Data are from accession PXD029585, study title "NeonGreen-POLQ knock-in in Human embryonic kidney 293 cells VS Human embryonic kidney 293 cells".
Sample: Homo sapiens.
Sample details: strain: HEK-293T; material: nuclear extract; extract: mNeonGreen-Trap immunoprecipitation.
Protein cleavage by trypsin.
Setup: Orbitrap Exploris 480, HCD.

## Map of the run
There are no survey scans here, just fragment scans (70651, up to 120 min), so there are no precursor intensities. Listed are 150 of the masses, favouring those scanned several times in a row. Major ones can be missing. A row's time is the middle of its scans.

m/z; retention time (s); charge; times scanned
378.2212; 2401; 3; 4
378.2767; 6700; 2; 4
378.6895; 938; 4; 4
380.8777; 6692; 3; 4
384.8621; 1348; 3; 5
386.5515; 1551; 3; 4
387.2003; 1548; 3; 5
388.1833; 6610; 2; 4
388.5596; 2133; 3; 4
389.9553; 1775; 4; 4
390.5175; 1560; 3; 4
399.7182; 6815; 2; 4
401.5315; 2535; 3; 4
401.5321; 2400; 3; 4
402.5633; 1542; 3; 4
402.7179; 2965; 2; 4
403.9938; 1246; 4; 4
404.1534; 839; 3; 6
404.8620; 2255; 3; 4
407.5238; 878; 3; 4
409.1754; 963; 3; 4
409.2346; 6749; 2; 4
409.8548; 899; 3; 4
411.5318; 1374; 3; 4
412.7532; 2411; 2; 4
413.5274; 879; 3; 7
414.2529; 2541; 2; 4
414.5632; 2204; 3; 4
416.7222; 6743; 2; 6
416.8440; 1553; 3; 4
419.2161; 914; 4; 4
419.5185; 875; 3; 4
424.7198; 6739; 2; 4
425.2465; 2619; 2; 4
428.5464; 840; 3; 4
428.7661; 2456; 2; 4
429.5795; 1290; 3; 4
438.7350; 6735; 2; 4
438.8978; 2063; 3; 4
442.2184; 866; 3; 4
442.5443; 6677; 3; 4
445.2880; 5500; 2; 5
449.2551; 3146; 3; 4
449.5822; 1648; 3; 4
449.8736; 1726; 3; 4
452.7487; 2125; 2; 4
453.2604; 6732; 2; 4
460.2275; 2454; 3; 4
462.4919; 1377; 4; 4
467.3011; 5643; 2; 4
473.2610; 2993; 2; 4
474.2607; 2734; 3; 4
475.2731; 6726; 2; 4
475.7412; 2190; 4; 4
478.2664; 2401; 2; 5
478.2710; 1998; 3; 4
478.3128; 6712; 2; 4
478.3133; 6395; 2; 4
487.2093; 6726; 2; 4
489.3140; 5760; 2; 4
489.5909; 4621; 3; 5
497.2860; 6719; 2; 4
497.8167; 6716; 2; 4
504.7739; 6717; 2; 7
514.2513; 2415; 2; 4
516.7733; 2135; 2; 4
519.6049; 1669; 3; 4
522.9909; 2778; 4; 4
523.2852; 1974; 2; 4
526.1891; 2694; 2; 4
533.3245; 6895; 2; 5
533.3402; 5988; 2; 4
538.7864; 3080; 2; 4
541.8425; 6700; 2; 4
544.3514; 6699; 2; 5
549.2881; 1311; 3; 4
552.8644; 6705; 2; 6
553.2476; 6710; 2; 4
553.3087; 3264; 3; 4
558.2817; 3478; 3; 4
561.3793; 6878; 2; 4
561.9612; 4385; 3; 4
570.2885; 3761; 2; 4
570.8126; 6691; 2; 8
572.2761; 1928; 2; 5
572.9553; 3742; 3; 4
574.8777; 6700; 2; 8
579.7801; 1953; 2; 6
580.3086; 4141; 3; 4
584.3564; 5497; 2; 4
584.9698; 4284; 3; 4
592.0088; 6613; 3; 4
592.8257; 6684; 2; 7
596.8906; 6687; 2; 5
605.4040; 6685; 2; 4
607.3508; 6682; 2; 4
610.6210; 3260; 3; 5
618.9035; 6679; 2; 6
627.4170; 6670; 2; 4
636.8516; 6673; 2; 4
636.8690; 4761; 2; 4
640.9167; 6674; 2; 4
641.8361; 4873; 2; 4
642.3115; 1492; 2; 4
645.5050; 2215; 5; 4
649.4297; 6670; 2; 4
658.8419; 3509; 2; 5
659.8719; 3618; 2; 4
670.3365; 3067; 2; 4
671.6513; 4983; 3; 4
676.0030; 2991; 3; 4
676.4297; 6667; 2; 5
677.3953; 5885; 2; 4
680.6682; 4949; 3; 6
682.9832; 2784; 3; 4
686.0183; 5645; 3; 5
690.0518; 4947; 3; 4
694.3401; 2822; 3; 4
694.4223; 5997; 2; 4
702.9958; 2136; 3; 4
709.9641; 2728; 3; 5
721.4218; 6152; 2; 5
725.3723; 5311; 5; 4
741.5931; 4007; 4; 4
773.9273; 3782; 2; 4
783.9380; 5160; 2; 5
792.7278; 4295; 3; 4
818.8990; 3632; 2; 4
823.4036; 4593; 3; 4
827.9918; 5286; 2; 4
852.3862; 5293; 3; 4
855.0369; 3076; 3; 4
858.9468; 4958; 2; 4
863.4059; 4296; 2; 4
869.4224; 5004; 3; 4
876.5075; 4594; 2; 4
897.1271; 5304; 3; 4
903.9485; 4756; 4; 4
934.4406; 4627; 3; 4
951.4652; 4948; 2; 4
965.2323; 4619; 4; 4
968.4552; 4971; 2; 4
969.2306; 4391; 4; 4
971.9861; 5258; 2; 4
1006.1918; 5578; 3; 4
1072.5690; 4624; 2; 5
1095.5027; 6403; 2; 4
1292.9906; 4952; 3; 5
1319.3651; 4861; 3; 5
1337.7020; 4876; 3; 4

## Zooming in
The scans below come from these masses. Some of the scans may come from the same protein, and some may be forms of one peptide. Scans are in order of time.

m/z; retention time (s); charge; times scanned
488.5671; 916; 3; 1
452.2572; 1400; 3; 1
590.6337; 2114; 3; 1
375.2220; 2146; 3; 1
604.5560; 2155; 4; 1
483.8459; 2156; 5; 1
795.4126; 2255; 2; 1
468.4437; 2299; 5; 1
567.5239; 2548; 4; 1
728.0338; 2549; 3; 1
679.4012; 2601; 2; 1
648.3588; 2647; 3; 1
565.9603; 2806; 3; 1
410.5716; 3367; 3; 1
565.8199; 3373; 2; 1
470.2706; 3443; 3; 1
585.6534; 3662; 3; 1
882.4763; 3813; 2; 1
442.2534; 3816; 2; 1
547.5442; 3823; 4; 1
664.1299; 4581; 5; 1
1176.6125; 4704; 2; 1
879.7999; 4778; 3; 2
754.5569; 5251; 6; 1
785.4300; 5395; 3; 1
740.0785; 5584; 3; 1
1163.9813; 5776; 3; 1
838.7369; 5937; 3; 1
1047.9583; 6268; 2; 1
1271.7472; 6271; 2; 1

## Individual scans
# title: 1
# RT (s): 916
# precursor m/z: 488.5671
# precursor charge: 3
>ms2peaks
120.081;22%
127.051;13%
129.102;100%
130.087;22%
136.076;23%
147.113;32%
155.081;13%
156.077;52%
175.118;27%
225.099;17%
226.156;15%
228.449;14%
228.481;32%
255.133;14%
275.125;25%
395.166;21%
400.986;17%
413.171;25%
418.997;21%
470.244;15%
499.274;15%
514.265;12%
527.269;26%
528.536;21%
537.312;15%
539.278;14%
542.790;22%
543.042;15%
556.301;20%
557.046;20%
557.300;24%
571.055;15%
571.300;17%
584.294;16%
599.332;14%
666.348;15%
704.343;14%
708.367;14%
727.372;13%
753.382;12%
Call: HSSTPNSSEFSRK
Match probability: 0.99
Source protein: Protein SREK1IP1 (SREK1IP1, Q8N9Q2)
Assigned peaks:
147.113: y1
537.312: y4
666.348: y5
753.382: y6
225.099: b2
413.171: b4
129.102: y1-H2O
130.087: y1-NH3
395.166: b4-H2O
120.081: immonium F

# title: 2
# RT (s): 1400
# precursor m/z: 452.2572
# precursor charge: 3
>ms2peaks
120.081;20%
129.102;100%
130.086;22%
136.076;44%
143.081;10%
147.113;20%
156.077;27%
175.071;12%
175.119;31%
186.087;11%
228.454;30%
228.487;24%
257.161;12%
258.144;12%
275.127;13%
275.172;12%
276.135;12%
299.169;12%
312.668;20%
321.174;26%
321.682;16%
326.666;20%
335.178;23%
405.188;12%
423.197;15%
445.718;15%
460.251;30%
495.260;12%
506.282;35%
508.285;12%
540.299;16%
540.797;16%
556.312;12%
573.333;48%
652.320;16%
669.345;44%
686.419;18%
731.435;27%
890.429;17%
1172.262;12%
Call: KFQQHILGQQK
Match probability: 0.99
Source protein: Serine/threonine-protein kinase TAO2 (TAOK2, Q9UL54)
Assigned peaks:
147.113: y1
275.172: y2
460.251: y4
573.333: y5
686.419: y6
540.299: y9++
669.345: b5
335.178: b5++
540.797: b9++
129.102: y1-H2O
130.086: y1-NH3
257.161: y2-H2O
258.144: y2-NH3
556.312: y5-NH3
652.320: b5-NH3
326.666: b5-NH3++
299.169: internal-LGQ
120.081: immonium F

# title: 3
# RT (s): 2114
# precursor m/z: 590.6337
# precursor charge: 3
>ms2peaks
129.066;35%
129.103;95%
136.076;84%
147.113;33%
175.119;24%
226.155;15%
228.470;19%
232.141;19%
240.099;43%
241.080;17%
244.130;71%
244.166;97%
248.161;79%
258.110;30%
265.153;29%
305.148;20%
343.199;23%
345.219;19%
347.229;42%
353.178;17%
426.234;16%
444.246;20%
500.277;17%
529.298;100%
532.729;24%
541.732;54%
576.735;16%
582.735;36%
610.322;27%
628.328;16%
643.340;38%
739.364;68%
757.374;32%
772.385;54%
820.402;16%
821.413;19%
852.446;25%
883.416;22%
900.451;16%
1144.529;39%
Call: EQLKEELQENPSTPK
Match probability: 0.99
Source protein: Serine/threonine-protein kinase TAO2 (TAOK2, Q9UL54)
Assigned peaks:
147.113: y1
244.166: y2
529.298: y5
265.153: y5++
643.340: y6
772.385: y7
900.451: y8
258.110: b2
628.328: b5
757.374: b6
129.103: y1-H2O
226.155: y2-H2O
883.416: y8-NH3
240.099: b2-H2O
241.080: b2-NH3
353.178: b3-H2O
610.322: b5-H2O
739.364: b6-H2O
852.446: b7-H2O
343.199: a3

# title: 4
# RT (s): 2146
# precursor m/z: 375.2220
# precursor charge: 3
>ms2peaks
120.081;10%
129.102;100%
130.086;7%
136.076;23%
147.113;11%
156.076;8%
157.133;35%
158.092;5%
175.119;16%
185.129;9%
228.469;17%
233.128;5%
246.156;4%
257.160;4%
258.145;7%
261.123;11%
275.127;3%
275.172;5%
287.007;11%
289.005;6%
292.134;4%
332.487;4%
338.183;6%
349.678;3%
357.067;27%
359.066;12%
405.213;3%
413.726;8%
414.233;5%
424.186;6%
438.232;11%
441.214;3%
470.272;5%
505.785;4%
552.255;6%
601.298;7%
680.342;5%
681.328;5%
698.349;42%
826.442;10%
Call: LAIKPYYQK
Match probability: 0.99
Source protein: Splicing factor, arginine/serine-rich 19 (SCAF1, Q9H7N4)
Assigned peaks:
147.113: y1
275.172: y2
438.232: y3
601.298: y4
698.349: y5
349.678: y5++
826.442: y6
413.726: y6++
470.272: y7++
505.785: y8++
185.129: b2
129.102: y1-H2O
130.086: y1-NH3
257.160: y2-H2O
258.145: y2-NH3
681.328: y5-NH3
405.213: y6-NH3++
157.133: a2
233.128: internal-PY-CO
261.123: internal-PY
424.186: internal-PYY
136.076: immonium Y

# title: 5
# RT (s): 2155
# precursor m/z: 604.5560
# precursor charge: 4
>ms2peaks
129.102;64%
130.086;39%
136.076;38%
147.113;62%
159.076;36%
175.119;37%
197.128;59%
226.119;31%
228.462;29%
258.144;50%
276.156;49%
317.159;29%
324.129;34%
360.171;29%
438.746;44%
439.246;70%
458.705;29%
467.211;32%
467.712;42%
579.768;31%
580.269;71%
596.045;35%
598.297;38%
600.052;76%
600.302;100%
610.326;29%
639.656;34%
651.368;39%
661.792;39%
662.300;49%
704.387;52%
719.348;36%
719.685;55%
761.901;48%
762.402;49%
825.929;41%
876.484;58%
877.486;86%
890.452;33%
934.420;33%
Call: QIQEHEQDSALREQLSGYKR
Match probability: 0.90
Source protein: Serine/threonine-protein kinase TAO2 (TAOK2, Q9UL54)
Assigned peaks:
175.119: y1
610.326: y5
704.387: y12++
761.901: y13++
825.929: y14++
890.452: y15++
639.656: y16+++
600.052: parent-H2O++++
600.302: parent-NH3++++
258.144: internal-LSG
136.076: immonium Y
762.402: y13++ isotope

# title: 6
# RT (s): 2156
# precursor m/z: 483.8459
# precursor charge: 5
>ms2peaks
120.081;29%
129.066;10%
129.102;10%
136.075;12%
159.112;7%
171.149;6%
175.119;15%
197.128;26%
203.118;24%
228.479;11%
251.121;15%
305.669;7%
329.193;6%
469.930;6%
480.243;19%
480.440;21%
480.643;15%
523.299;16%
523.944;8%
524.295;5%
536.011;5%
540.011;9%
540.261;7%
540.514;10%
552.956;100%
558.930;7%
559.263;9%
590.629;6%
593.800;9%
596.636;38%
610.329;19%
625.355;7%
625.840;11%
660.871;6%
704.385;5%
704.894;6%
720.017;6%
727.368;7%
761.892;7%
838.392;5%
Same neutral mass as scan 5, at another charge and at about the same time. Recurring here: that scan's y1, y5, y12++ and y13++.
Call: QIQEHEQDSALREQLSGYKR
Match probability: 0.90
Source protein: Serine/threonine-protein kinase TAO2 (TAOK2, Q9UL54)
Assigned peaks:
175.119: y1
523.299: y4
610.329: y5
305.669: y5++
625.355: y10++
660.871: y11++
704.385: y12++
469.930: y12+++
761.892: y13++
838.392: b14-NH3++
480.243: parent-H2O^5
480.440: parent-NH3^5
136.075: immonium Y
480.643: parent-NH3^5 isotope

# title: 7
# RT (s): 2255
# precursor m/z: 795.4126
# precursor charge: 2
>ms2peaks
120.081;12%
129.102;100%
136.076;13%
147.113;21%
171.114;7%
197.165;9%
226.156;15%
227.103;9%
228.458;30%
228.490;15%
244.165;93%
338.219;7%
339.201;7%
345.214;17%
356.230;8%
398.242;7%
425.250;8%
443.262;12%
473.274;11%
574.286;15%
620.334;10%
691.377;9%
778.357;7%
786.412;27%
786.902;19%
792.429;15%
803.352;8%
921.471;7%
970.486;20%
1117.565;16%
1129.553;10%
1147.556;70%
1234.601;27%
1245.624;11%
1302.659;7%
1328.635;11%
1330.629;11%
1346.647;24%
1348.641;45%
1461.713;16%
Call: KLNSPEETAFQTPK
Match probability: 0.99
Source protein: Nucleoporin NDC1 (NDC1, Q9BTX1)
Assigned peaks:
147.113: y1
244.165: y2
345.214: y3
473.274: y4
620.334: y5
691.377: y6
792.429: y7
921.471: y8
1147.556: y10
574.286: y10++
1234.601: y11
1348.641: y12
1461.713: y13
356.230: b3
443.262: b4
970.486: b9
1117.565: b10
1245.624: b11
1346.647: b12
129.102: y1-H2O
226.156: y2-H2O
1129.553: y10-H2O
1330.629: y12-H2O
338.219: b3-H2O
339.201: b3-NH3
425.250: b4-H2O
1328.635: b12-H2O
786.412: parent-H2O++
786.902: parent-NH3++
227.103: internal-PE
120.081: immonium F

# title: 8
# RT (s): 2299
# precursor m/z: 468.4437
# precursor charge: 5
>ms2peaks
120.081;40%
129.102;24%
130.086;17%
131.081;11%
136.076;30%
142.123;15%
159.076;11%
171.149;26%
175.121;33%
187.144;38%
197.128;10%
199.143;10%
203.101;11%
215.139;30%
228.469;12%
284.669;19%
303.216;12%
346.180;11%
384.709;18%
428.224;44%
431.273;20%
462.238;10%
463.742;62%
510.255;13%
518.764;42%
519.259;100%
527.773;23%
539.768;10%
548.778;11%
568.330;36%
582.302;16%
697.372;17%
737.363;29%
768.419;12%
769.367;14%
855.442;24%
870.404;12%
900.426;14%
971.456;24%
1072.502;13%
Call: ITTTFGEHLNAVQASAEHQKR
Match probability: 0.99
Source protein: Nucleoporin NDC1 (NDC1, Q9BTX1)
Assigned peaks:
175.121: y1
303.216: y2
431.273: y3
568.330: y4
284.669: y4++
697.372: y5
384.709: y6++
855.442: y7
428.224: y7++
463.742: y8++
527.773: y9++
215.139: b2
518.764: y9-H2O++
519.259: y9-NH3++
197.128: b2-H2O
548.778: b10-H2O++
187.144: a2
131.081: internal-AS-CO
159.076: internal-AS
203.101: internal-TT
120.081: immonium F

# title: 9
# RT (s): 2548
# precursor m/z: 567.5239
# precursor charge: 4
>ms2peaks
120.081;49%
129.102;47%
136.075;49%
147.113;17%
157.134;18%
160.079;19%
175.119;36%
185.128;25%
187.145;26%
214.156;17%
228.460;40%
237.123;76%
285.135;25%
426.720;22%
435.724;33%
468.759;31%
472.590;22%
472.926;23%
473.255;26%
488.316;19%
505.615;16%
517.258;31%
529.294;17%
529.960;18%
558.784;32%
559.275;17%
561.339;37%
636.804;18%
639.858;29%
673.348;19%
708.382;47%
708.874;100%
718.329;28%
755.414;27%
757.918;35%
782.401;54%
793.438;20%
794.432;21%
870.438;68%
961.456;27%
Call: MTITEQKYEGEYRYVNSR
Match probability: 0.90
Source protein: ATP-binding cassette sub-family D member 3 (ABCD3, P28288)
Assigned peaks:
175.119: y1
794.432: y6
636.804: y10++
718.329: y11++
961.456: y15++
136.075: immonium Y

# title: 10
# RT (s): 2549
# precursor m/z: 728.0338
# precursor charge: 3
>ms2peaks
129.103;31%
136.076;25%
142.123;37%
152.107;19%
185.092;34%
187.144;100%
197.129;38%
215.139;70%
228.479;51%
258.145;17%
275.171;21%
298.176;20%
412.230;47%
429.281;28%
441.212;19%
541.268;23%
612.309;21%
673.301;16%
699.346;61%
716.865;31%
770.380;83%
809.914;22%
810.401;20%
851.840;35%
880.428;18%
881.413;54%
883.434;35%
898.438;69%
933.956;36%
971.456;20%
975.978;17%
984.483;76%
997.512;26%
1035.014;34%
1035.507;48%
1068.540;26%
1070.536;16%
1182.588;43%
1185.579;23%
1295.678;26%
Relative to scan 8, this peptide measures about 156.10 Da lighter. Recurring here: scan 8's b2. Moved by the same mass: that scan's y3 to 275.171 (y2 here), y4 to 412.230 (y3 here), y5 to 541.268 (y4 here), y7 to 699.346 (y6 here).
Call: ITTTFGEHLNAVQASAEHQK
Match probability: 0.99
Source protein: Nucleoporin NDC1 (NDC1, Q9BTX1)
Assigned peaks:
275.171: y2
412.230: y3
541.268: y4
612.309: y5
699.346: y6
770.380: y7
898.438: y8
997.512: y9
1068.540: y10
1182.588: y11
1295.678: y12
716.865: y13++
809.914: y15++
883.434: y16++
933.956: y17++
984.483: y18++
1035.014: y19++
215.139: b2
1185.579: b11
129.103: y1-H2O
258.145: y2-NH3
880.428: y8-H2O
881.413: y8-NH3
441.212: y8-NH3++
975.978: y18-NH3++
197.129: b2-H2O
298.176: b3-H2O
187.144: a2
1035.507: y19++ isotope

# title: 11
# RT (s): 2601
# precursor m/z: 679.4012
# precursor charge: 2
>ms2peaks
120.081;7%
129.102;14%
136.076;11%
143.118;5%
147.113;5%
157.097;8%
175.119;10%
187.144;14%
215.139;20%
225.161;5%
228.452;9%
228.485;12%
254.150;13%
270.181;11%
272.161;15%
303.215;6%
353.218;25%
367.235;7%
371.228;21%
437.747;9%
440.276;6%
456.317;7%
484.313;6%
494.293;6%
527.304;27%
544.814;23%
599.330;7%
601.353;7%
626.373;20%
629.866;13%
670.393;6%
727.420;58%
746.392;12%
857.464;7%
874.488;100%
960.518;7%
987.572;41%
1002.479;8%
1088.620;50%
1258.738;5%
Call: VGITLFTVSHRK
Match probability: 0.99
Source protein: ATP-binding cassette sub-family D member 3 (ABCD3, P28288)
Assigned peaks:
147.113: y1
303.215: y2
440.276: y3
527.304: y4
626.373: y5
727.420: y6
874.488: y7
437.747: y7++
987.572: y8
494.293: y8++
1088.620: y9
544.814: y9++
601.353: y10++
629.866: y11++
157.097: b2
270.181: b3
371.228: b4
484.313: b5
857.464: y7-NH3
353.218: b4-H2O
129.102: a2
456.317: a5
670.393: parent-H2O++
187.144: internal-IT-CO
215.139: internal-IT
254.150: internal-GIT-H2O
272.161: internal-GIT
120.081: immonium F

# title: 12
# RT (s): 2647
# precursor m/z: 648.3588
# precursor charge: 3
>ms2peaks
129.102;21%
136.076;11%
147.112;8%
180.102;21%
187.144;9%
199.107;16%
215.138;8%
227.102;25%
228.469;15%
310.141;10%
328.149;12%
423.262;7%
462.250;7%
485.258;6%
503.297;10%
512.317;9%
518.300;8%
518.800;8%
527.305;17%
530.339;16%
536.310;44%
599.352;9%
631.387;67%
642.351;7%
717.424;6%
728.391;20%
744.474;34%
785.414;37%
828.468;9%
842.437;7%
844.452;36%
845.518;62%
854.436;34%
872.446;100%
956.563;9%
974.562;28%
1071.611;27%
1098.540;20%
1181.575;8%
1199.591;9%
Call: LRLESEGSPETLTNLRK
Match probability: 0.99
Source protein: Very-long-chain (3R)-3-hydroxyacyl-CoA dehydratase 3 (HACD3, Q9P035)
Assigned peaks:
147.112: y1
530.339: y4
631.387: y5
744.474: y6
845.518: y7
423.262: y7++
974.562: y8
1071.611: y9
536.310: y9++
512.317: b4
599.352: b5
728.391: b6
785.414: b7
872.446: b8
485.258: b9++
1098.540: b10
1199.591: b11
129.102: y1-H2O
527.305: y9-H2O++
854.436: b8-H2O
1181.575: b11-H2O
844.452: a8
642.351: parent-H2O+++
187.144: internal-TL-CO
199.107: internal-PE-CO
215.138: internal-TL
227.102: internal-PE
310.141: internal-PET-H2O
328.149: internal-PET

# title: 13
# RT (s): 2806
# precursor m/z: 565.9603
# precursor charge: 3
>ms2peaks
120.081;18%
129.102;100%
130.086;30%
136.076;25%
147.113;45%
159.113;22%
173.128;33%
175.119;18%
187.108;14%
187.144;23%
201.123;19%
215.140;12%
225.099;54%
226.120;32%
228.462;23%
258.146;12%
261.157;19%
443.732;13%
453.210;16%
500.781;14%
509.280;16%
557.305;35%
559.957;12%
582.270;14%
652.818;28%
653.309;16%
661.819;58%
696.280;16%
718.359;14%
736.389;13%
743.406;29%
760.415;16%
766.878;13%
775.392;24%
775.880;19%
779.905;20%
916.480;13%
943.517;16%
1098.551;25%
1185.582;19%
Call: HSLDQDLLREDLNK
Match probability: 0.90
Source protein: Serine/threonine-protein kinase TAO2 (TAOK2, Q9UL54)
Assigned peaks:
147.113: y1
261.157: y2
736.389: y12++
779.905: y13++
225.099: b2
453.210: b4
661.819: b11++
718.359: b12++
775.392: b13++
129.102: y1-H2O
130.086: y1-NH3
652.818: b11-H2O++
653.309: b11-NH3++
766.878: b13-NH3++
559.957: parent-H2O+++

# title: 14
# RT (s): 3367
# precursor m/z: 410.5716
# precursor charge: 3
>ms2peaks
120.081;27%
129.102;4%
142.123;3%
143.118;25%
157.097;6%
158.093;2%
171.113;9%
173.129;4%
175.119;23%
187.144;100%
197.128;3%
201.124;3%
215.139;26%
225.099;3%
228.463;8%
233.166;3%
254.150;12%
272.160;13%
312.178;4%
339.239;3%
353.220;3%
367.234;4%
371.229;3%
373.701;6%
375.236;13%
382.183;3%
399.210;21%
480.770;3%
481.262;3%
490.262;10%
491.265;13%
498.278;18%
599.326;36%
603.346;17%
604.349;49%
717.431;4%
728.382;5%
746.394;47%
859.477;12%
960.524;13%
Compared with scan 11, the neutral mass is about 128.09 Da lighter. Recurring here: scan 11's b2 and b4. Shifted by that mass: scan 11's y2 to 175.119 (y1 here), y3 to 312.178 (y2 here), y4 to 399.210 (y3 here), y5 to 498.278 (y4 here), y6 to 599.326 (y5 here).
Call: VGITLFTVSHR
Match probability: 0.99
Source protein: ATP-binding cassette sub-family D member 3 (ABCD3, P28288)
Assigned peaks:
175.119: y1
312.178: y2
399.210: y3
498.278: y4
599.326: y5
746.394: y6
373.701: y6++
859.477: y7
960.524: y8
480.770: y8++
157.097: b2
371.229: b4
158.093: y1-NH3
382.183: y3-NH3
728.382: y6-H2O
353.220: b4-H2O
129.102: a2
143.118: internal-GI-CO
171.113: internal-GI
173.129: internal-TV-CO
187.144: internal-IT-CO
197.128: internal-IT-H2O
201.124: internal-TV
215.139: internal-IT
225.099: internal-SH
254.150: internal-GIT-H2O
272.160: internal-GIT
120.081: immonium F

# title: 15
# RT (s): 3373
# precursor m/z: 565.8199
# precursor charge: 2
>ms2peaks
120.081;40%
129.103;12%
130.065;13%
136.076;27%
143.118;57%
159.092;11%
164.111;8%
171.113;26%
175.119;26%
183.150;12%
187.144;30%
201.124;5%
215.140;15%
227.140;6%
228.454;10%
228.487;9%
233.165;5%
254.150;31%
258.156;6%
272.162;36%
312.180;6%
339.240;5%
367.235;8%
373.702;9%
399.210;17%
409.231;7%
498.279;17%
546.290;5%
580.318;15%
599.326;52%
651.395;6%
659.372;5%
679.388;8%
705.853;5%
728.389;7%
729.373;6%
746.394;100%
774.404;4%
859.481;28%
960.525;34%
Against scan 14, this peptide measures about 99.07 Da lighter. Recurring here: scan 14's y2, y3, y4, y5, y6, y6++, y7 and y8. Shifted by that mass: scan 14's b4 to 272.162 (b3 here).
Call: GITLFTVSHR
Match probability: 0.99
Source protein: ATP-binding cassette sub-family D member 3 (ABCD3, P28288)
Assigned peaks:
175.119: y1
312.180: y2
399.210: y3
498.279: y4
599.326: y5
746.394: y6
373.702: y6++
859.481: y7
960.525: y8
171.113: b2
272.162: b3
728.389: y6-H2O
729.373: y6-NH3
254.150: b3-H2O
367.235: b4-H2O
143.118: a2
187.144: internal-IT-CO
201.124: internal-TV
215.140: internal-IT
120.081: immonium F

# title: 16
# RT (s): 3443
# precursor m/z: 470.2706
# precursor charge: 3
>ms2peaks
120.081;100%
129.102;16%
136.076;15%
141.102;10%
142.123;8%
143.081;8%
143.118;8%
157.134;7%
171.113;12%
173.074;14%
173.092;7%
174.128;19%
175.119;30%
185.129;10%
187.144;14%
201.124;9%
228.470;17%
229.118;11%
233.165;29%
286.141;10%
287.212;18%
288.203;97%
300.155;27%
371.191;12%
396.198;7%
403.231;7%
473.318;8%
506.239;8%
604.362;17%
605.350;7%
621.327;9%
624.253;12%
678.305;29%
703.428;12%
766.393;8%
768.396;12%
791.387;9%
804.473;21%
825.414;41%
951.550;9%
Call: LTAATFTVMGLKR
Match probability: 0.98
Source protein: Peroxisomal membrane protein PMP34 (SLC25A17, O43808)
Assigned peaks:
175.119: y1
473.318: y4
604.362: y5
703.428: y6
804.473: y7
951.550: y8
187.144: a2
120.081: immonium F

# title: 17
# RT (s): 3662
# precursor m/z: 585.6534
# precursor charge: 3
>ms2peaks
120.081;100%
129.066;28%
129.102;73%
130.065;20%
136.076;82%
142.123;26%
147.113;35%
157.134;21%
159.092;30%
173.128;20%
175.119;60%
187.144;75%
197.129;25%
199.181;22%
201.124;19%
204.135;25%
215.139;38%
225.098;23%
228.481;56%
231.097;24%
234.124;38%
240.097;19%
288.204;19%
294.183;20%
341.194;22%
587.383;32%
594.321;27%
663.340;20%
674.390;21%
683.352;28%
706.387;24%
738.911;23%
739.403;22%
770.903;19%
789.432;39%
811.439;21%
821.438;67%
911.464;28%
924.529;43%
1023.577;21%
Call: ITELM(ox)QVLKDLNHGK
Match probability: 0.99
Source protein: ATP-binding cassette sub-family D member 3 (ABCD3, P28288)
Assigned peaks:
147.113: y1
204.135: y2
341.194: y3
683.352: y6
811.439: y7
924.529: y8
1023.577: y9
706.387: y12++
770.903: y13++
821.438: y14++
215.139: b2
594.321: b10++
129.102: y1-H2O
674.390: y12-CH4SO++
738.911: y13-CH4SO++
789.432: y14-CH4SO++
197.129: b2-H2O
187.144: a2

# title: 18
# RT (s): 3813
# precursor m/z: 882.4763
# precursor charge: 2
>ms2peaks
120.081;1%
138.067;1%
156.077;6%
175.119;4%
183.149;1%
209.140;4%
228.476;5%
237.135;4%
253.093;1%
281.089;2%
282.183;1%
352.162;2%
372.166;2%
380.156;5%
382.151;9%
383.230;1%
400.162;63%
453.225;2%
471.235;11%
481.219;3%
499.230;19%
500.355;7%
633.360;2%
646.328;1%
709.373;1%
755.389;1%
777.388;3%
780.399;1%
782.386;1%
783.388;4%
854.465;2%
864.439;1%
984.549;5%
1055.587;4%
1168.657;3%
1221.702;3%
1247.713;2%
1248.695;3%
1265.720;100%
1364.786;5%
Call: FDHVPLATPNGDVLIR
Match probability: 0.90
Source protein: ATP-binding cassette sub-family D member 3 (ABCD3, P28288)
Assigned peaks:
175.119: y1
500.355: y4
984.549: y9
1055.587: y10
1168.657: y11
1265.720: y12
633.360: y12++
1364.786: y13
400.162: b3
499.230: b4
709.373: b6
780.399: b7
1247.713: y12-H2O
1248.695: y12-NH3
382.151: b3-H2O
481.219: b4-H2O
372.166: a3
471.235: a4
209.140: internal-HV-CO
237.135: internal-HV
253.093: internal-DH
282.183: internal-PLA
352.162: internal-DHV
383.230: internal-PLAT
120.081: immonium F

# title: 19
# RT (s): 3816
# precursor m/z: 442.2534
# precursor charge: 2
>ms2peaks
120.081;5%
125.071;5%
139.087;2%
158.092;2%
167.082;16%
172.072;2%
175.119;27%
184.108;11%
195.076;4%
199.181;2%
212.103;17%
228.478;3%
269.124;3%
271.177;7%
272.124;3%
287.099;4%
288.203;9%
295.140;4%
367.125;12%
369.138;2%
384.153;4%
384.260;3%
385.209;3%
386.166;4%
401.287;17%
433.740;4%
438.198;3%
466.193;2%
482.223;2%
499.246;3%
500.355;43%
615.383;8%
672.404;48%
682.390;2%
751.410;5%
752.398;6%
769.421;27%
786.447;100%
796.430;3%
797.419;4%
Against scan 18, the neutral mass is about 880.45 Da lighter. The peaks in common include scan 18's y1 and y4. Moved by the same mass: that scan's y11 to 288.203 (y2 here).
Call: PNGDVLIR
Match probability: 0.99
Source protein: ATP-binding cassette sub-family D member 3 (ABCD3, P28288)
Assigned peaks:
175.119: y1
288.203: y2
401.287: y3
500.355: y4
615.383: y5
672.404: y6
786.447: y7
212.103: b2
269.124: b3
384.153: b4
158.092: y1-NH3
271.177: y2-NH3
384.260: y3-NH3
769.421: y7-NH3
195.076: b2-NH3
367.125: b4-NH3
466.193: b5-NH3
184.108: a2
433.740: parent-NH3++
172.072: internal-NG
272.124: internal-GDV
287.099: internal-NGD
385.209: internal-GDVL
386.166: internal-NGDV

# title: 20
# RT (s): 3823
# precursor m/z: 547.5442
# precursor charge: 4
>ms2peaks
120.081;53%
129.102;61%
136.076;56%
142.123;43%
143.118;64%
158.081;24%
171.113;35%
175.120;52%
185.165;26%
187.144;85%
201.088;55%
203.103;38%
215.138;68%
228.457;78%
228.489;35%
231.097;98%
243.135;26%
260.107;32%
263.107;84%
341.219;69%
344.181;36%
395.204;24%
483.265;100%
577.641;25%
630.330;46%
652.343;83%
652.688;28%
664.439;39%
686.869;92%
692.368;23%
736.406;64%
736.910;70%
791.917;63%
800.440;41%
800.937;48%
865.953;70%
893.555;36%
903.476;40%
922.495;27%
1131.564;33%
Call: ITELMQVLKDLNHGKYER
Match probability: 0.99
Source protein: ATP-binding cassette sub-family D member 3 (ABCD3, P28288)
Assigned peaks:
175.120: y1
652.343: y5
395.204: y6++
1131.564: y9
630.330: y10++
686.869: y11++
736.406: y12++
800.440: y13++
865.953: y14++
577.641: y14+++
922.495: y15++
215.138: b2
344.181: b3
791.917: y13-NH3++
187.144: a2
203.103: internal-TE-CO
231.097: internal-TE
243.135: internal-EL
260.107: internal-MQ
341.219: internal-QVL
136.076: immonium Y
736.910: y12++ isotope
800.937: y13++ isotope

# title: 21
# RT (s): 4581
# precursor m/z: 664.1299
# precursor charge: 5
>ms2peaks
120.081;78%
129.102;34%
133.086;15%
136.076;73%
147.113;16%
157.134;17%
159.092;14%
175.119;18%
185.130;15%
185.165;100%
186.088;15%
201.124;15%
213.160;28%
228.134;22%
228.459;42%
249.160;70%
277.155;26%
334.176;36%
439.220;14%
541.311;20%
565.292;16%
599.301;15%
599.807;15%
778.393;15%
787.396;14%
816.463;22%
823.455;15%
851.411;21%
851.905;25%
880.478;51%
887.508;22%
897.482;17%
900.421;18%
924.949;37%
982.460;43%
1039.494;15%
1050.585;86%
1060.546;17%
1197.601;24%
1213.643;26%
Call: IVQAGDKDLDGQLDFEEFVHYLQDHEKK
Match probability: 0.90
Source protein: Mitochondrial adenyl nucleotide antiporter SLC25A25 (SLC25A25, Q6KCM7)
Assigned peaks:
147.113: y1
541.311: y4
897.482: y7
1060.546: y8
1197.601: y9
599.301: y9++
851.411: y13++
924.949: y14++
982.460: y15++
213.160: b2
129.102: y1-H2O
778.393: y12-NH3++
185.165: a2
186.088: internal-GQ
228.134: internal-VQ
249.160: internal-YL-CO
277.155: internal-YL
120.081: immonium F
136.076: immonium Y
599.807: y9++ isotope
851.905: y13++ isotope

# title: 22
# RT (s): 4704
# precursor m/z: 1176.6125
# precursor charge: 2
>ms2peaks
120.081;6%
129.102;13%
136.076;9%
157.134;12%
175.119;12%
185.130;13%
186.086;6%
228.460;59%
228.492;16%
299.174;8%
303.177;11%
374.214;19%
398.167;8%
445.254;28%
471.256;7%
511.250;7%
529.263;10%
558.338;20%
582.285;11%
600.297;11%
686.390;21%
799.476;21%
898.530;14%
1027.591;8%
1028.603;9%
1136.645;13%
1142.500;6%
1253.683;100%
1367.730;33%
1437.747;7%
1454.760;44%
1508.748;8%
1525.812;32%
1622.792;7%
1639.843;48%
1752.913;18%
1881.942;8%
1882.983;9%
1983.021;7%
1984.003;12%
Call: AIGQTELNASNPEEVLQLAAQR
Match probability: 0.99
Source protein: Integrator complex subunit 8 (INTS8, Q75QN2)
Assigned peaks:
175.119: y1
303.177: y2
374.214: y3
445.254: y4
558.338: y5
686.390: y6
799.476: y7
898.530: y8
1027.591: y9
1253.683: y11
1367.730: y12
1454.760: y13
1525.812: y14
1639.843: y15
1752.913: y16
1881.942: y17
1983.021: y18
185.130: b2
471.256: b5
600.297: b6
1437.747: y13-NH3
1508.748: y14-NH3
1622.792: y15-NH3
582.285: b6-H2O
157.134: a2
186.086: internal-GQ
1028.603: y9 isotope

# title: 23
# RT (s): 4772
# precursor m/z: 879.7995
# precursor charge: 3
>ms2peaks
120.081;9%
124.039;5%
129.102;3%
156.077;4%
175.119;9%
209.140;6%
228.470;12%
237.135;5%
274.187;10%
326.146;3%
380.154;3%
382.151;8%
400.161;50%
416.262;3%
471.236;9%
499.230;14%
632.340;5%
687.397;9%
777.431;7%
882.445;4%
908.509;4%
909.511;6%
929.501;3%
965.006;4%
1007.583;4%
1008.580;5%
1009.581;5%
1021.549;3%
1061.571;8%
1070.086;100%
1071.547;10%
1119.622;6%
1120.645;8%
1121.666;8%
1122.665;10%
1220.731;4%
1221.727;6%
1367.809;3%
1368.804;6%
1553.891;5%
Compared with scan 18, the neutral mass is about 873.44 Da heavier. The peaks in common include scan 18's b3, b4 and y1. Moved by the same mass, divided by the ion's charge: that scan's y12++ to 1070.086 (y19++ here).
Call: FDHVPLATPNGDVLIRDLNFEVR
Match probability: 0.90
Source protein: ATP-binding cassette sub-family D member 3 (ABCD3, P28288)
Assigned peaks:
175.119: y1
274.187: y2
777.431: y6
687.397: y11++
929.501: y16++
965.006: y17++
1021.549: y18++
1070.086: y19++
1119.622: y20++
400.161: b3
499.230: b4
1061.571: y19-NH3++
382.151: b3-H2O
471.236: a4
209.140: internal-HV-CO
237.135: internal-HV
120.081: immonium F

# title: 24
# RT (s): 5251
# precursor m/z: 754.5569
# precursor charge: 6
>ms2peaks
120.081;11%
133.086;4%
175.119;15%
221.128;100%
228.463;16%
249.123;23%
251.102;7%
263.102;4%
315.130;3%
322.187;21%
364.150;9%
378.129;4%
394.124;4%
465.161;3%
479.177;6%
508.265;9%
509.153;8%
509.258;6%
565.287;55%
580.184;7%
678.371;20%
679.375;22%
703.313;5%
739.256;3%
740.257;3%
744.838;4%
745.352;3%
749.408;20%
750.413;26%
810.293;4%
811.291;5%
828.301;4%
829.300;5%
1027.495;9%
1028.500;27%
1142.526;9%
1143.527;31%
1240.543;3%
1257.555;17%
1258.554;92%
Call: none found

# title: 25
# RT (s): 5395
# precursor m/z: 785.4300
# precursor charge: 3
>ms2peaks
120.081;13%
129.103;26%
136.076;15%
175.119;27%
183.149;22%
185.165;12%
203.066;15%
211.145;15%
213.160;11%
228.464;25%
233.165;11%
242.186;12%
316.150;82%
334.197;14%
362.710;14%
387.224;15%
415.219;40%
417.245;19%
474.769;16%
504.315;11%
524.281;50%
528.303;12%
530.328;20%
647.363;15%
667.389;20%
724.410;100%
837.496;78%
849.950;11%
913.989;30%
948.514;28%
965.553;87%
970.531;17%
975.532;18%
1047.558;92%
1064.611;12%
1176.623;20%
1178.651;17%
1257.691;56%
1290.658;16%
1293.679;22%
Call: SDLVLKEYLDNVQLGHILER
Match probability: 0.99
Source protein: ATP-binding cassette sub-family D member 3 (ABCD3, P28288)
Assigned peaks:
175.119: y1
417.245: y3
530.328: y4
667.389: y5
334.197: y5++
724.410: y6
362.710: y6++
837.496: y7
965.553: y8
1064.611: y9
1178.651: y10
1293.679: y11
849.950: y14++
913.989: y15++
970.531: y16++
203.066: b2
316.150: b3
415.219: b4
528.303: b5
948.514: b8
1176.623: b10
1290.658: b11
474.769: y8-NH3++
387.224: a4
185.165: internal-LV-CO
213.160: internal-LV
242.186: internal-LK
136.076: immonium Y

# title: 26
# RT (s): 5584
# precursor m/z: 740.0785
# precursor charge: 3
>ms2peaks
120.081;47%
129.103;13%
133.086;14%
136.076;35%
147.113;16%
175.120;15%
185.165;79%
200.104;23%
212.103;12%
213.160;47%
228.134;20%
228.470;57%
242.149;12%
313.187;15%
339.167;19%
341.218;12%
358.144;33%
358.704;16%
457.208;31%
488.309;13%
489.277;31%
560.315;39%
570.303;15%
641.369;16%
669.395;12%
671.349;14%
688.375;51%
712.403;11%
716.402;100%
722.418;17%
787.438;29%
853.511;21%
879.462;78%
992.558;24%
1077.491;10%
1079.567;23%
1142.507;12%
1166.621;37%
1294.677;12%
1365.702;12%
Call: LVAGSLAGAIAQSSIYPMEVLK
Match probability: 0.99
Source protein: Mitochondrial adenyl nucleotide antiporter SLC25A25 (SLC25A25, Q6KCM7)
Assigned peaks:
147.113: y1
488.309: y4
716.402: y6
358.704: y6++
879.462: y7
992.558: y8
1079.567: y9
1166.621: y10
1294.677: y11
1365.702: y12
213.160: b2
341.218: b4
669.395: b8
853.511: b10
129.103: y1-H2O
722.418: b9-H2O
185.165: a2
200.104: internal-AQ
228.134: internal-VAG
242.149: internal-LAG
313.187: internal-IAQ
358.144: internal-PME
136.076: immonium Y

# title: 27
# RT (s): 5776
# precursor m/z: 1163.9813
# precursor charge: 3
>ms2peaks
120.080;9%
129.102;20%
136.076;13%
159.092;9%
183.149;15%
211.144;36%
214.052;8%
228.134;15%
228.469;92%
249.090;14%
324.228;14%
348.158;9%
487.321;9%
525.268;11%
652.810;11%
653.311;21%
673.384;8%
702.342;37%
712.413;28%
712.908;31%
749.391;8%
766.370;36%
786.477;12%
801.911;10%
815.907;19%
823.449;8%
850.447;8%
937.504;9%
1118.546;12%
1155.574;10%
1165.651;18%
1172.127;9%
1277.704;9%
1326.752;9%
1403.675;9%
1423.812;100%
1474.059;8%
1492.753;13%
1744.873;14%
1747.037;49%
Call: TM(ox)VSQQEKGIEGVQVIPLIPGAGEIIIADNIIK
Match probability: 0.90
Source protein: ATP-binding cassette sub-family D member 3 (ABCD3, P28288)
Assigned peaks:
487.321: y4
673.384: y6
786.477: y7
1326.752: y13
1423.812: y14
712.413: y14++
1747.037: y17
249.090: b2
348.158: b3
1118.546: b10
652.810: b12++
1403.675: b13
702.342: b13++
766.370: b14++
815.907: b15++
129.102: y1-H2O
183.149: internal-IP-CO
211.144: internal-IP
228.134: internal-VQ
324.228: internal-IPL
525.268: internal-PGAGEI
712.908: y14++ isotope

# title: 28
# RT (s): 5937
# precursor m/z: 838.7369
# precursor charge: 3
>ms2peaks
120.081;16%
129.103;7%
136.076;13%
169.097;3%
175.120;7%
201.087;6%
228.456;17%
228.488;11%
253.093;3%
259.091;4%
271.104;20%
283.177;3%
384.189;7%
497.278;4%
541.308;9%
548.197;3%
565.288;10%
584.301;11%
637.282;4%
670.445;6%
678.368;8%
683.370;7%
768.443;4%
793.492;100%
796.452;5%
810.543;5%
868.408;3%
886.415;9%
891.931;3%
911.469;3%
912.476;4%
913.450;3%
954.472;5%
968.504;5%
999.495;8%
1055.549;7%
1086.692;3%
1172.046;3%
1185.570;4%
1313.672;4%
Call: LSQELDEAIMAEESGDIVSLIHD
Match probability: 0.99
Source protein: a variant or close relative of Protein PIMREG (PIMREG, Q9BSJ6)
Assigned peaks:
271.104: y2
384.189: y3
497.278: y4
584.301: y5
683.370: y6
796.452: y7
911.469: y8
968.504: y9
1055.549: y10
886.415: b8
999.495: b9
253.093: y2-H2O
868.408: b8-H2O

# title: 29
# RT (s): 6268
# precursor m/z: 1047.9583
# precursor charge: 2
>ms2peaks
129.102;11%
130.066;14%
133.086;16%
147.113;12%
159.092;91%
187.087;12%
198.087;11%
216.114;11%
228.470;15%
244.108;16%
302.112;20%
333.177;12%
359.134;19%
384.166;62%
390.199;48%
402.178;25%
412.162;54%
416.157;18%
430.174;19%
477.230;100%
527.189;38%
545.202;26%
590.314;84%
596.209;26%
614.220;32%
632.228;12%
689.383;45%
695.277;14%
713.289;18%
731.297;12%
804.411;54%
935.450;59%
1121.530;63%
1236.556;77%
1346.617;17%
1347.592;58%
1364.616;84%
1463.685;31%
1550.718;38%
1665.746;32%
Call: EGGWDSVQDWMDVLSGGEK
Match probability: 0.99
Source protein: ATP-binding cassette sub-family D member 3 (ABCD3, P28288)
Assigned peaks:
147.113: y1
333.177: y3
390.199: y4
477.230: y5
590.314: y6
689.383: y7
804.411: y8
935.450: y9
1121.530: y10
1236.556: y11
1364.616: y12
1463.685: y13
1550.718: y14
1665.746: y15
430.174: b4
545.202: b5
632.228: b6
731.297: b7
129.102: y1-H2O
1346.617: y12-H2O
1347.592: y12-NH3
412.162: b4-H2O
527.189: b5-H2O
614.220: b6-H2O
713.289: b7-H2O
402.178: a4
216.114: internal-GW-CO
244.108: internal-GW
302.112: internal-WD
359.134: internal-GWD
416.157: internal-GGWD
159.092: immonium W

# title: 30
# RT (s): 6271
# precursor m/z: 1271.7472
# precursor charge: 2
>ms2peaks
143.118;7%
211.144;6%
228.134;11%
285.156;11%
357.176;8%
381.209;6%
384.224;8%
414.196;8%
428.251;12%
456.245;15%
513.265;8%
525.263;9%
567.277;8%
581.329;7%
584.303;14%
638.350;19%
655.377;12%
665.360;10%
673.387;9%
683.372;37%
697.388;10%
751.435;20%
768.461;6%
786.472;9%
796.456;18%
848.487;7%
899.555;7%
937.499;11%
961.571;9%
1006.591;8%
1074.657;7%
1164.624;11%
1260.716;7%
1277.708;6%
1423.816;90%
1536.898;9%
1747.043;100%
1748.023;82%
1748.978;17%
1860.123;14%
Compared with scan 27, this peptide measures about 947.44 Da lighter. Shared peaks include that scan's y6, y7, y14 and y17. Shifted by that mass: scan 27's b13 to 456.245 (b5 here).
Call: GIEGVQVIPLIPGAGEIIIADNIIK
Match probability: 0.90
Source protein: ATP-binding cassette sub-family D member 3 (ABCD3, P28288)
Assigned peaks:
673.387: y6
786.472: y7
899.555: y8
1423.816: y14
1536.898: y15
1747.043: y17
1860.123: y18
357.176: b4
456.245: b5
584.303: b6
683.372: b7
796.456: b8
1006.591: b10
655.377: y6-H2O
768.461: y7-H2O
567.277: b6-NH3
665.360: b7-H2O
143.118: a2
428.251: a5
211.144: internal-IP
228.134: internal-VQ
285.156: internal-GVQ
384.224: internal-GVQV
414.196: internal-EGVQ
525.263: internal-PGAGEI

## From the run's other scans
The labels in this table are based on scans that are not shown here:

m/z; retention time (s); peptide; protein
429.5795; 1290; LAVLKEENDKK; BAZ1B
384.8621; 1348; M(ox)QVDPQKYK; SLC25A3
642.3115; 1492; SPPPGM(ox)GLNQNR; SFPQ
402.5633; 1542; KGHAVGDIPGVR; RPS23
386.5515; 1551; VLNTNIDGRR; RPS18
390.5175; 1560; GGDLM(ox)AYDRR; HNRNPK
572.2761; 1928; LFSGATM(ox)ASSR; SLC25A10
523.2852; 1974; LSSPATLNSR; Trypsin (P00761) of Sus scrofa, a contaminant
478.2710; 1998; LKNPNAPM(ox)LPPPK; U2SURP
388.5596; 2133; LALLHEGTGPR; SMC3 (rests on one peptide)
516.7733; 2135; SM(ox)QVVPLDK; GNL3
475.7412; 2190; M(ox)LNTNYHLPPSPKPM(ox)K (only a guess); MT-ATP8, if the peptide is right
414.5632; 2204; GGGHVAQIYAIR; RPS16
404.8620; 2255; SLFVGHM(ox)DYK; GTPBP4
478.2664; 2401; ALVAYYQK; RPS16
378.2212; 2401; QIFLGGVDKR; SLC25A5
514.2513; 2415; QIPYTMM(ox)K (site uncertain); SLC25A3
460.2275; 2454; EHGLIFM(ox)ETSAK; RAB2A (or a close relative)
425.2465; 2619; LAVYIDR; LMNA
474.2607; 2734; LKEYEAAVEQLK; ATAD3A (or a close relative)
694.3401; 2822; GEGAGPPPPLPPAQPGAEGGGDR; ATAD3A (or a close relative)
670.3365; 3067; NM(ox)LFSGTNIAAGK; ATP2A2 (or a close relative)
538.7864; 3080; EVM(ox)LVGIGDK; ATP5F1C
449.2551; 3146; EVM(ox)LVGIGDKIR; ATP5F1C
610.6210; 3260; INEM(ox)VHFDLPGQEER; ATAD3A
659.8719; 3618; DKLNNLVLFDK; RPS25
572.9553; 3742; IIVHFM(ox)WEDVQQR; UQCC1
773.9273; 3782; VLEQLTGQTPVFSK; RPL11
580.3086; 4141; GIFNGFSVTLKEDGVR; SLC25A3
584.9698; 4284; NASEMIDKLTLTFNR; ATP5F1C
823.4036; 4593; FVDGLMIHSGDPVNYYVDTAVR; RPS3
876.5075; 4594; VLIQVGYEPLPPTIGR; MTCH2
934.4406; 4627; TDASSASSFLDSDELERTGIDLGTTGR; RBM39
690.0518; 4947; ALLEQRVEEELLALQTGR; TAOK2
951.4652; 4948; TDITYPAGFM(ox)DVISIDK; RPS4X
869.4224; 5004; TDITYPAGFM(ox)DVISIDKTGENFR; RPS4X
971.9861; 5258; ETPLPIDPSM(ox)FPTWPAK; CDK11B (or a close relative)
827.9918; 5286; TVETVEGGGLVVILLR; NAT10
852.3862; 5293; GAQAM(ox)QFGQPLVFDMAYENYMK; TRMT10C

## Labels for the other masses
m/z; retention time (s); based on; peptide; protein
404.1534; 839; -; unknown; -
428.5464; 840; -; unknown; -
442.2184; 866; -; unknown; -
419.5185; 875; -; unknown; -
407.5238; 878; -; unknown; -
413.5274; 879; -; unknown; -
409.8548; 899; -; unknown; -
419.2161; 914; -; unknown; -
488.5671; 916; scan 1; HSSTPNSSEFSRK; SREK1IP1
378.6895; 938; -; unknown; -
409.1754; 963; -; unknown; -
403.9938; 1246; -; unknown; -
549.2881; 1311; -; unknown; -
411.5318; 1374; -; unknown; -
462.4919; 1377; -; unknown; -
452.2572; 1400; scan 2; KFQQHILGQQK; TAOK2
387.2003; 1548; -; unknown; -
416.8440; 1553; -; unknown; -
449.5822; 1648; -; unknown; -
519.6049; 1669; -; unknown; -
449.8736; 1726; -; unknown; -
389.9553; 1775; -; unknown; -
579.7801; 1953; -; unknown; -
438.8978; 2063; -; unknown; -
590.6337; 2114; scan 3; EQLKEELQENPSTPK; TAOK2
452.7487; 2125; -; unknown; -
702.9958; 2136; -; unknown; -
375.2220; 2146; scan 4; LAIKPYYQK; SCAF1
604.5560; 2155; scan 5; QIQEHEQDSALREQLSGYKR; TAOK2
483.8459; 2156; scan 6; QIQEHEQDSALREQLSGYKR; TAOK2
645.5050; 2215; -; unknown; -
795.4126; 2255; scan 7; KLNSPEETAFQTPK; NDC1
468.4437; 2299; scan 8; ITTTFGEHLNAVQASAEHQKR; NDC1
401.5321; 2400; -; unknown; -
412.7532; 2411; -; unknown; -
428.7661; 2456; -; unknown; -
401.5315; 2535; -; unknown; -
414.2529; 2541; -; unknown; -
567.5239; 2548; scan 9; MTITEQKYEGEYRYVNSR; ABCD3
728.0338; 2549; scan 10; ITTTFGEHLNAVQASAEHQK; NDC1
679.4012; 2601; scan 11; VGITLFTVSHRK; ABCD3
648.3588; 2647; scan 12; LRLESEGSPETLTNLRK; HACD3
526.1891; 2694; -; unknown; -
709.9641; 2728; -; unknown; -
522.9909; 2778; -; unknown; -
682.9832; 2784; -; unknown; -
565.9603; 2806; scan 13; HSLDQDLLREDLNK; TAOK2
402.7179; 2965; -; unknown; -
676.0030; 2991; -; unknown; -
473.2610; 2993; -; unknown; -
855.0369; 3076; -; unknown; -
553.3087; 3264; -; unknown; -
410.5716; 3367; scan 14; VGITLFTVSHR; ABCD3
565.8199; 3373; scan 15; GITLFTVSHR; ABCD3
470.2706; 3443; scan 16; LTAATFTVMGLKR; SLC25A17
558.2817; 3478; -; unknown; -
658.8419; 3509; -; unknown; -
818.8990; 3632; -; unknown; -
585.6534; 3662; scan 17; ITELM(ox)QVLKDLNHGK; ABCD3
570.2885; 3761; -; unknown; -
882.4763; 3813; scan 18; FDHVPLATPNGDVLIR; ABCD3
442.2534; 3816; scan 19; PNGDVLIR; ABCD3
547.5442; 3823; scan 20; ITELMQVLKDLNHGKYER; ABCD3
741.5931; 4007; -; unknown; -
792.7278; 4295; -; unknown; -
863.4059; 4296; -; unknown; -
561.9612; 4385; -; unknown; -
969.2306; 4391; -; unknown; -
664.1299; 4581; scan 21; IVQAGDKDLDGQLDFEEFVHYLQDHEKK; SLC25A25
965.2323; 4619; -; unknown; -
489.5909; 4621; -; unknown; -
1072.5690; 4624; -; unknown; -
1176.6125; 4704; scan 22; AIGQTELNASNPEEVLQLAAQR; INTS8
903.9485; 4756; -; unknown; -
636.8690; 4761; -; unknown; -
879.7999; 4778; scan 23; FDHVPLATPNGDVLIRDLNFEVR; ABCD3
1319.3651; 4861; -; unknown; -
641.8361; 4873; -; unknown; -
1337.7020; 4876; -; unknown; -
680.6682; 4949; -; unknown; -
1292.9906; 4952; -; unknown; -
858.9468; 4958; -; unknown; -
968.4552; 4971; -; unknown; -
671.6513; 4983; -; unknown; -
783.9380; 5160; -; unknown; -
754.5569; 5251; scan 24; unknown; -
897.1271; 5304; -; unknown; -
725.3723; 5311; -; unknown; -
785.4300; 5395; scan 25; SDLVLKEYLDNVQLGHILER; ABCD3
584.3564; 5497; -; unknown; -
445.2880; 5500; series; likely a PEG-type polymer or detergent, in a series with steps of C2H4O; -
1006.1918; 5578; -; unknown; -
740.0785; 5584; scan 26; LVAGSLAGAIAQSSIYPMEVLK; SLC25A25
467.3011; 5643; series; likely a PEG-type polymer or detergent, in a series with steps of C2H4O; -
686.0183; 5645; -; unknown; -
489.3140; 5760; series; likely a PEG-type polymer or detergent, in a series with steps of C2H4O; -
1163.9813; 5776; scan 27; TM(ox)VSQQEKGIEGVQVIPLIPGAGEIIIADNIIK; ABCD3
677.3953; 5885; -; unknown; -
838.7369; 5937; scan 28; LSQELDEAIMAEESGDIVSLIHD; a variant or close relative of PIMREG
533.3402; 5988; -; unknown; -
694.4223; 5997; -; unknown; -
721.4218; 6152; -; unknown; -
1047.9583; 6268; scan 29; EGGWDSVQDWMDVLSGGEK; ABCD3
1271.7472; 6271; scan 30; GIEGVQVIPLIPGAGEIIIADNIIK; ABCD3
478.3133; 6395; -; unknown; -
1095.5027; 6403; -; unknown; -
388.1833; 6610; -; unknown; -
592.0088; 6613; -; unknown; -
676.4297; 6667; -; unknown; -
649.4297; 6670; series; likely a PEG-type polymer or detergent, in a series with steps of C2H4O; -
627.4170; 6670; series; likely a PEG-type polymer or detergent, in a series with steps of C2H4O; -
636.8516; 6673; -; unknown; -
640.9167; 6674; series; likely a PEG-type polymer or detergent, in a series with steps of C2H4O; -
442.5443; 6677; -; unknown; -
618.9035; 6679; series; likely a PEG-type polymer or detergent, in a series with steps of C2H4O; -
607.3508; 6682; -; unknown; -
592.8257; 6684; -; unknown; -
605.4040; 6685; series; likely a PEG-type polymer or detergent, in a series with steps of C2H4O; -
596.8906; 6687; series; likely a PEG-type polymer or detergent, in a series with steps of C2H4O; -
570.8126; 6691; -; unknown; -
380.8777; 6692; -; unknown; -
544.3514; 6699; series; likely a PEG-type polymer or detergent, in a series with steps of C2H4O; -
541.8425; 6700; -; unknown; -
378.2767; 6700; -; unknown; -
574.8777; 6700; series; likely a PEG-type polymer or detergent, in a series with steps of C2H4O; -
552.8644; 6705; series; likely a PEG-type polymer or detergent, in a series with steps of C2H4O; -
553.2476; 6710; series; likely a PEG-type polymer or detergent, in a series with steps of C2H4O; -
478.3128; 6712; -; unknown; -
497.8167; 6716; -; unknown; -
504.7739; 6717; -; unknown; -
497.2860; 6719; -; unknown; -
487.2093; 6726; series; likely a PEG-type polymer or detergent, in a series with steps of C2H4O; -
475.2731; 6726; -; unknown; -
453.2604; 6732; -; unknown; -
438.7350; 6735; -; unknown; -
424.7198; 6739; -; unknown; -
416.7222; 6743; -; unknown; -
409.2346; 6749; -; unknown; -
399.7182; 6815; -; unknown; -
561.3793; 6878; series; likely a PEG-type polymer or detergent, in a series with steps of C2H4O; -
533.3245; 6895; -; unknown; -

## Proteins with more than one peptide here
- Scans 2, 3, 5, 6 and 13: 4 peptides of Serine/threonine-protein kinase TAO2 (TAOK2, Q9UL54). These scans cover residues 478-497, 563-573, 592-606 and 655-668 of its 1235 residues.
- Scans 7, 8 and 10: 3 peptides of Nucleoporin NDC1 (NDC1, Q9BTX1). These scans cover residues 403-416 and 645-665 of its 674 residues.
- Scans 9, 11, 14, 15, 17, 18, 19, 20, 23, 25, 27, 29 and 30: 13 peptides of ATP-binding cassette sub-family D member 3 (ABCD3, P28288). These scans cover residues 254-271, 391-464, 538-576 and 616-627 of its 659 residues.
- Scans 21 and 26: 2 peptides of Mitochondrial adenyl nucleotide antiporter SLC25A25 (SLC25A25, Q6KCM7). These scans cover residues 55-82 and 284-305 of its 469 residues.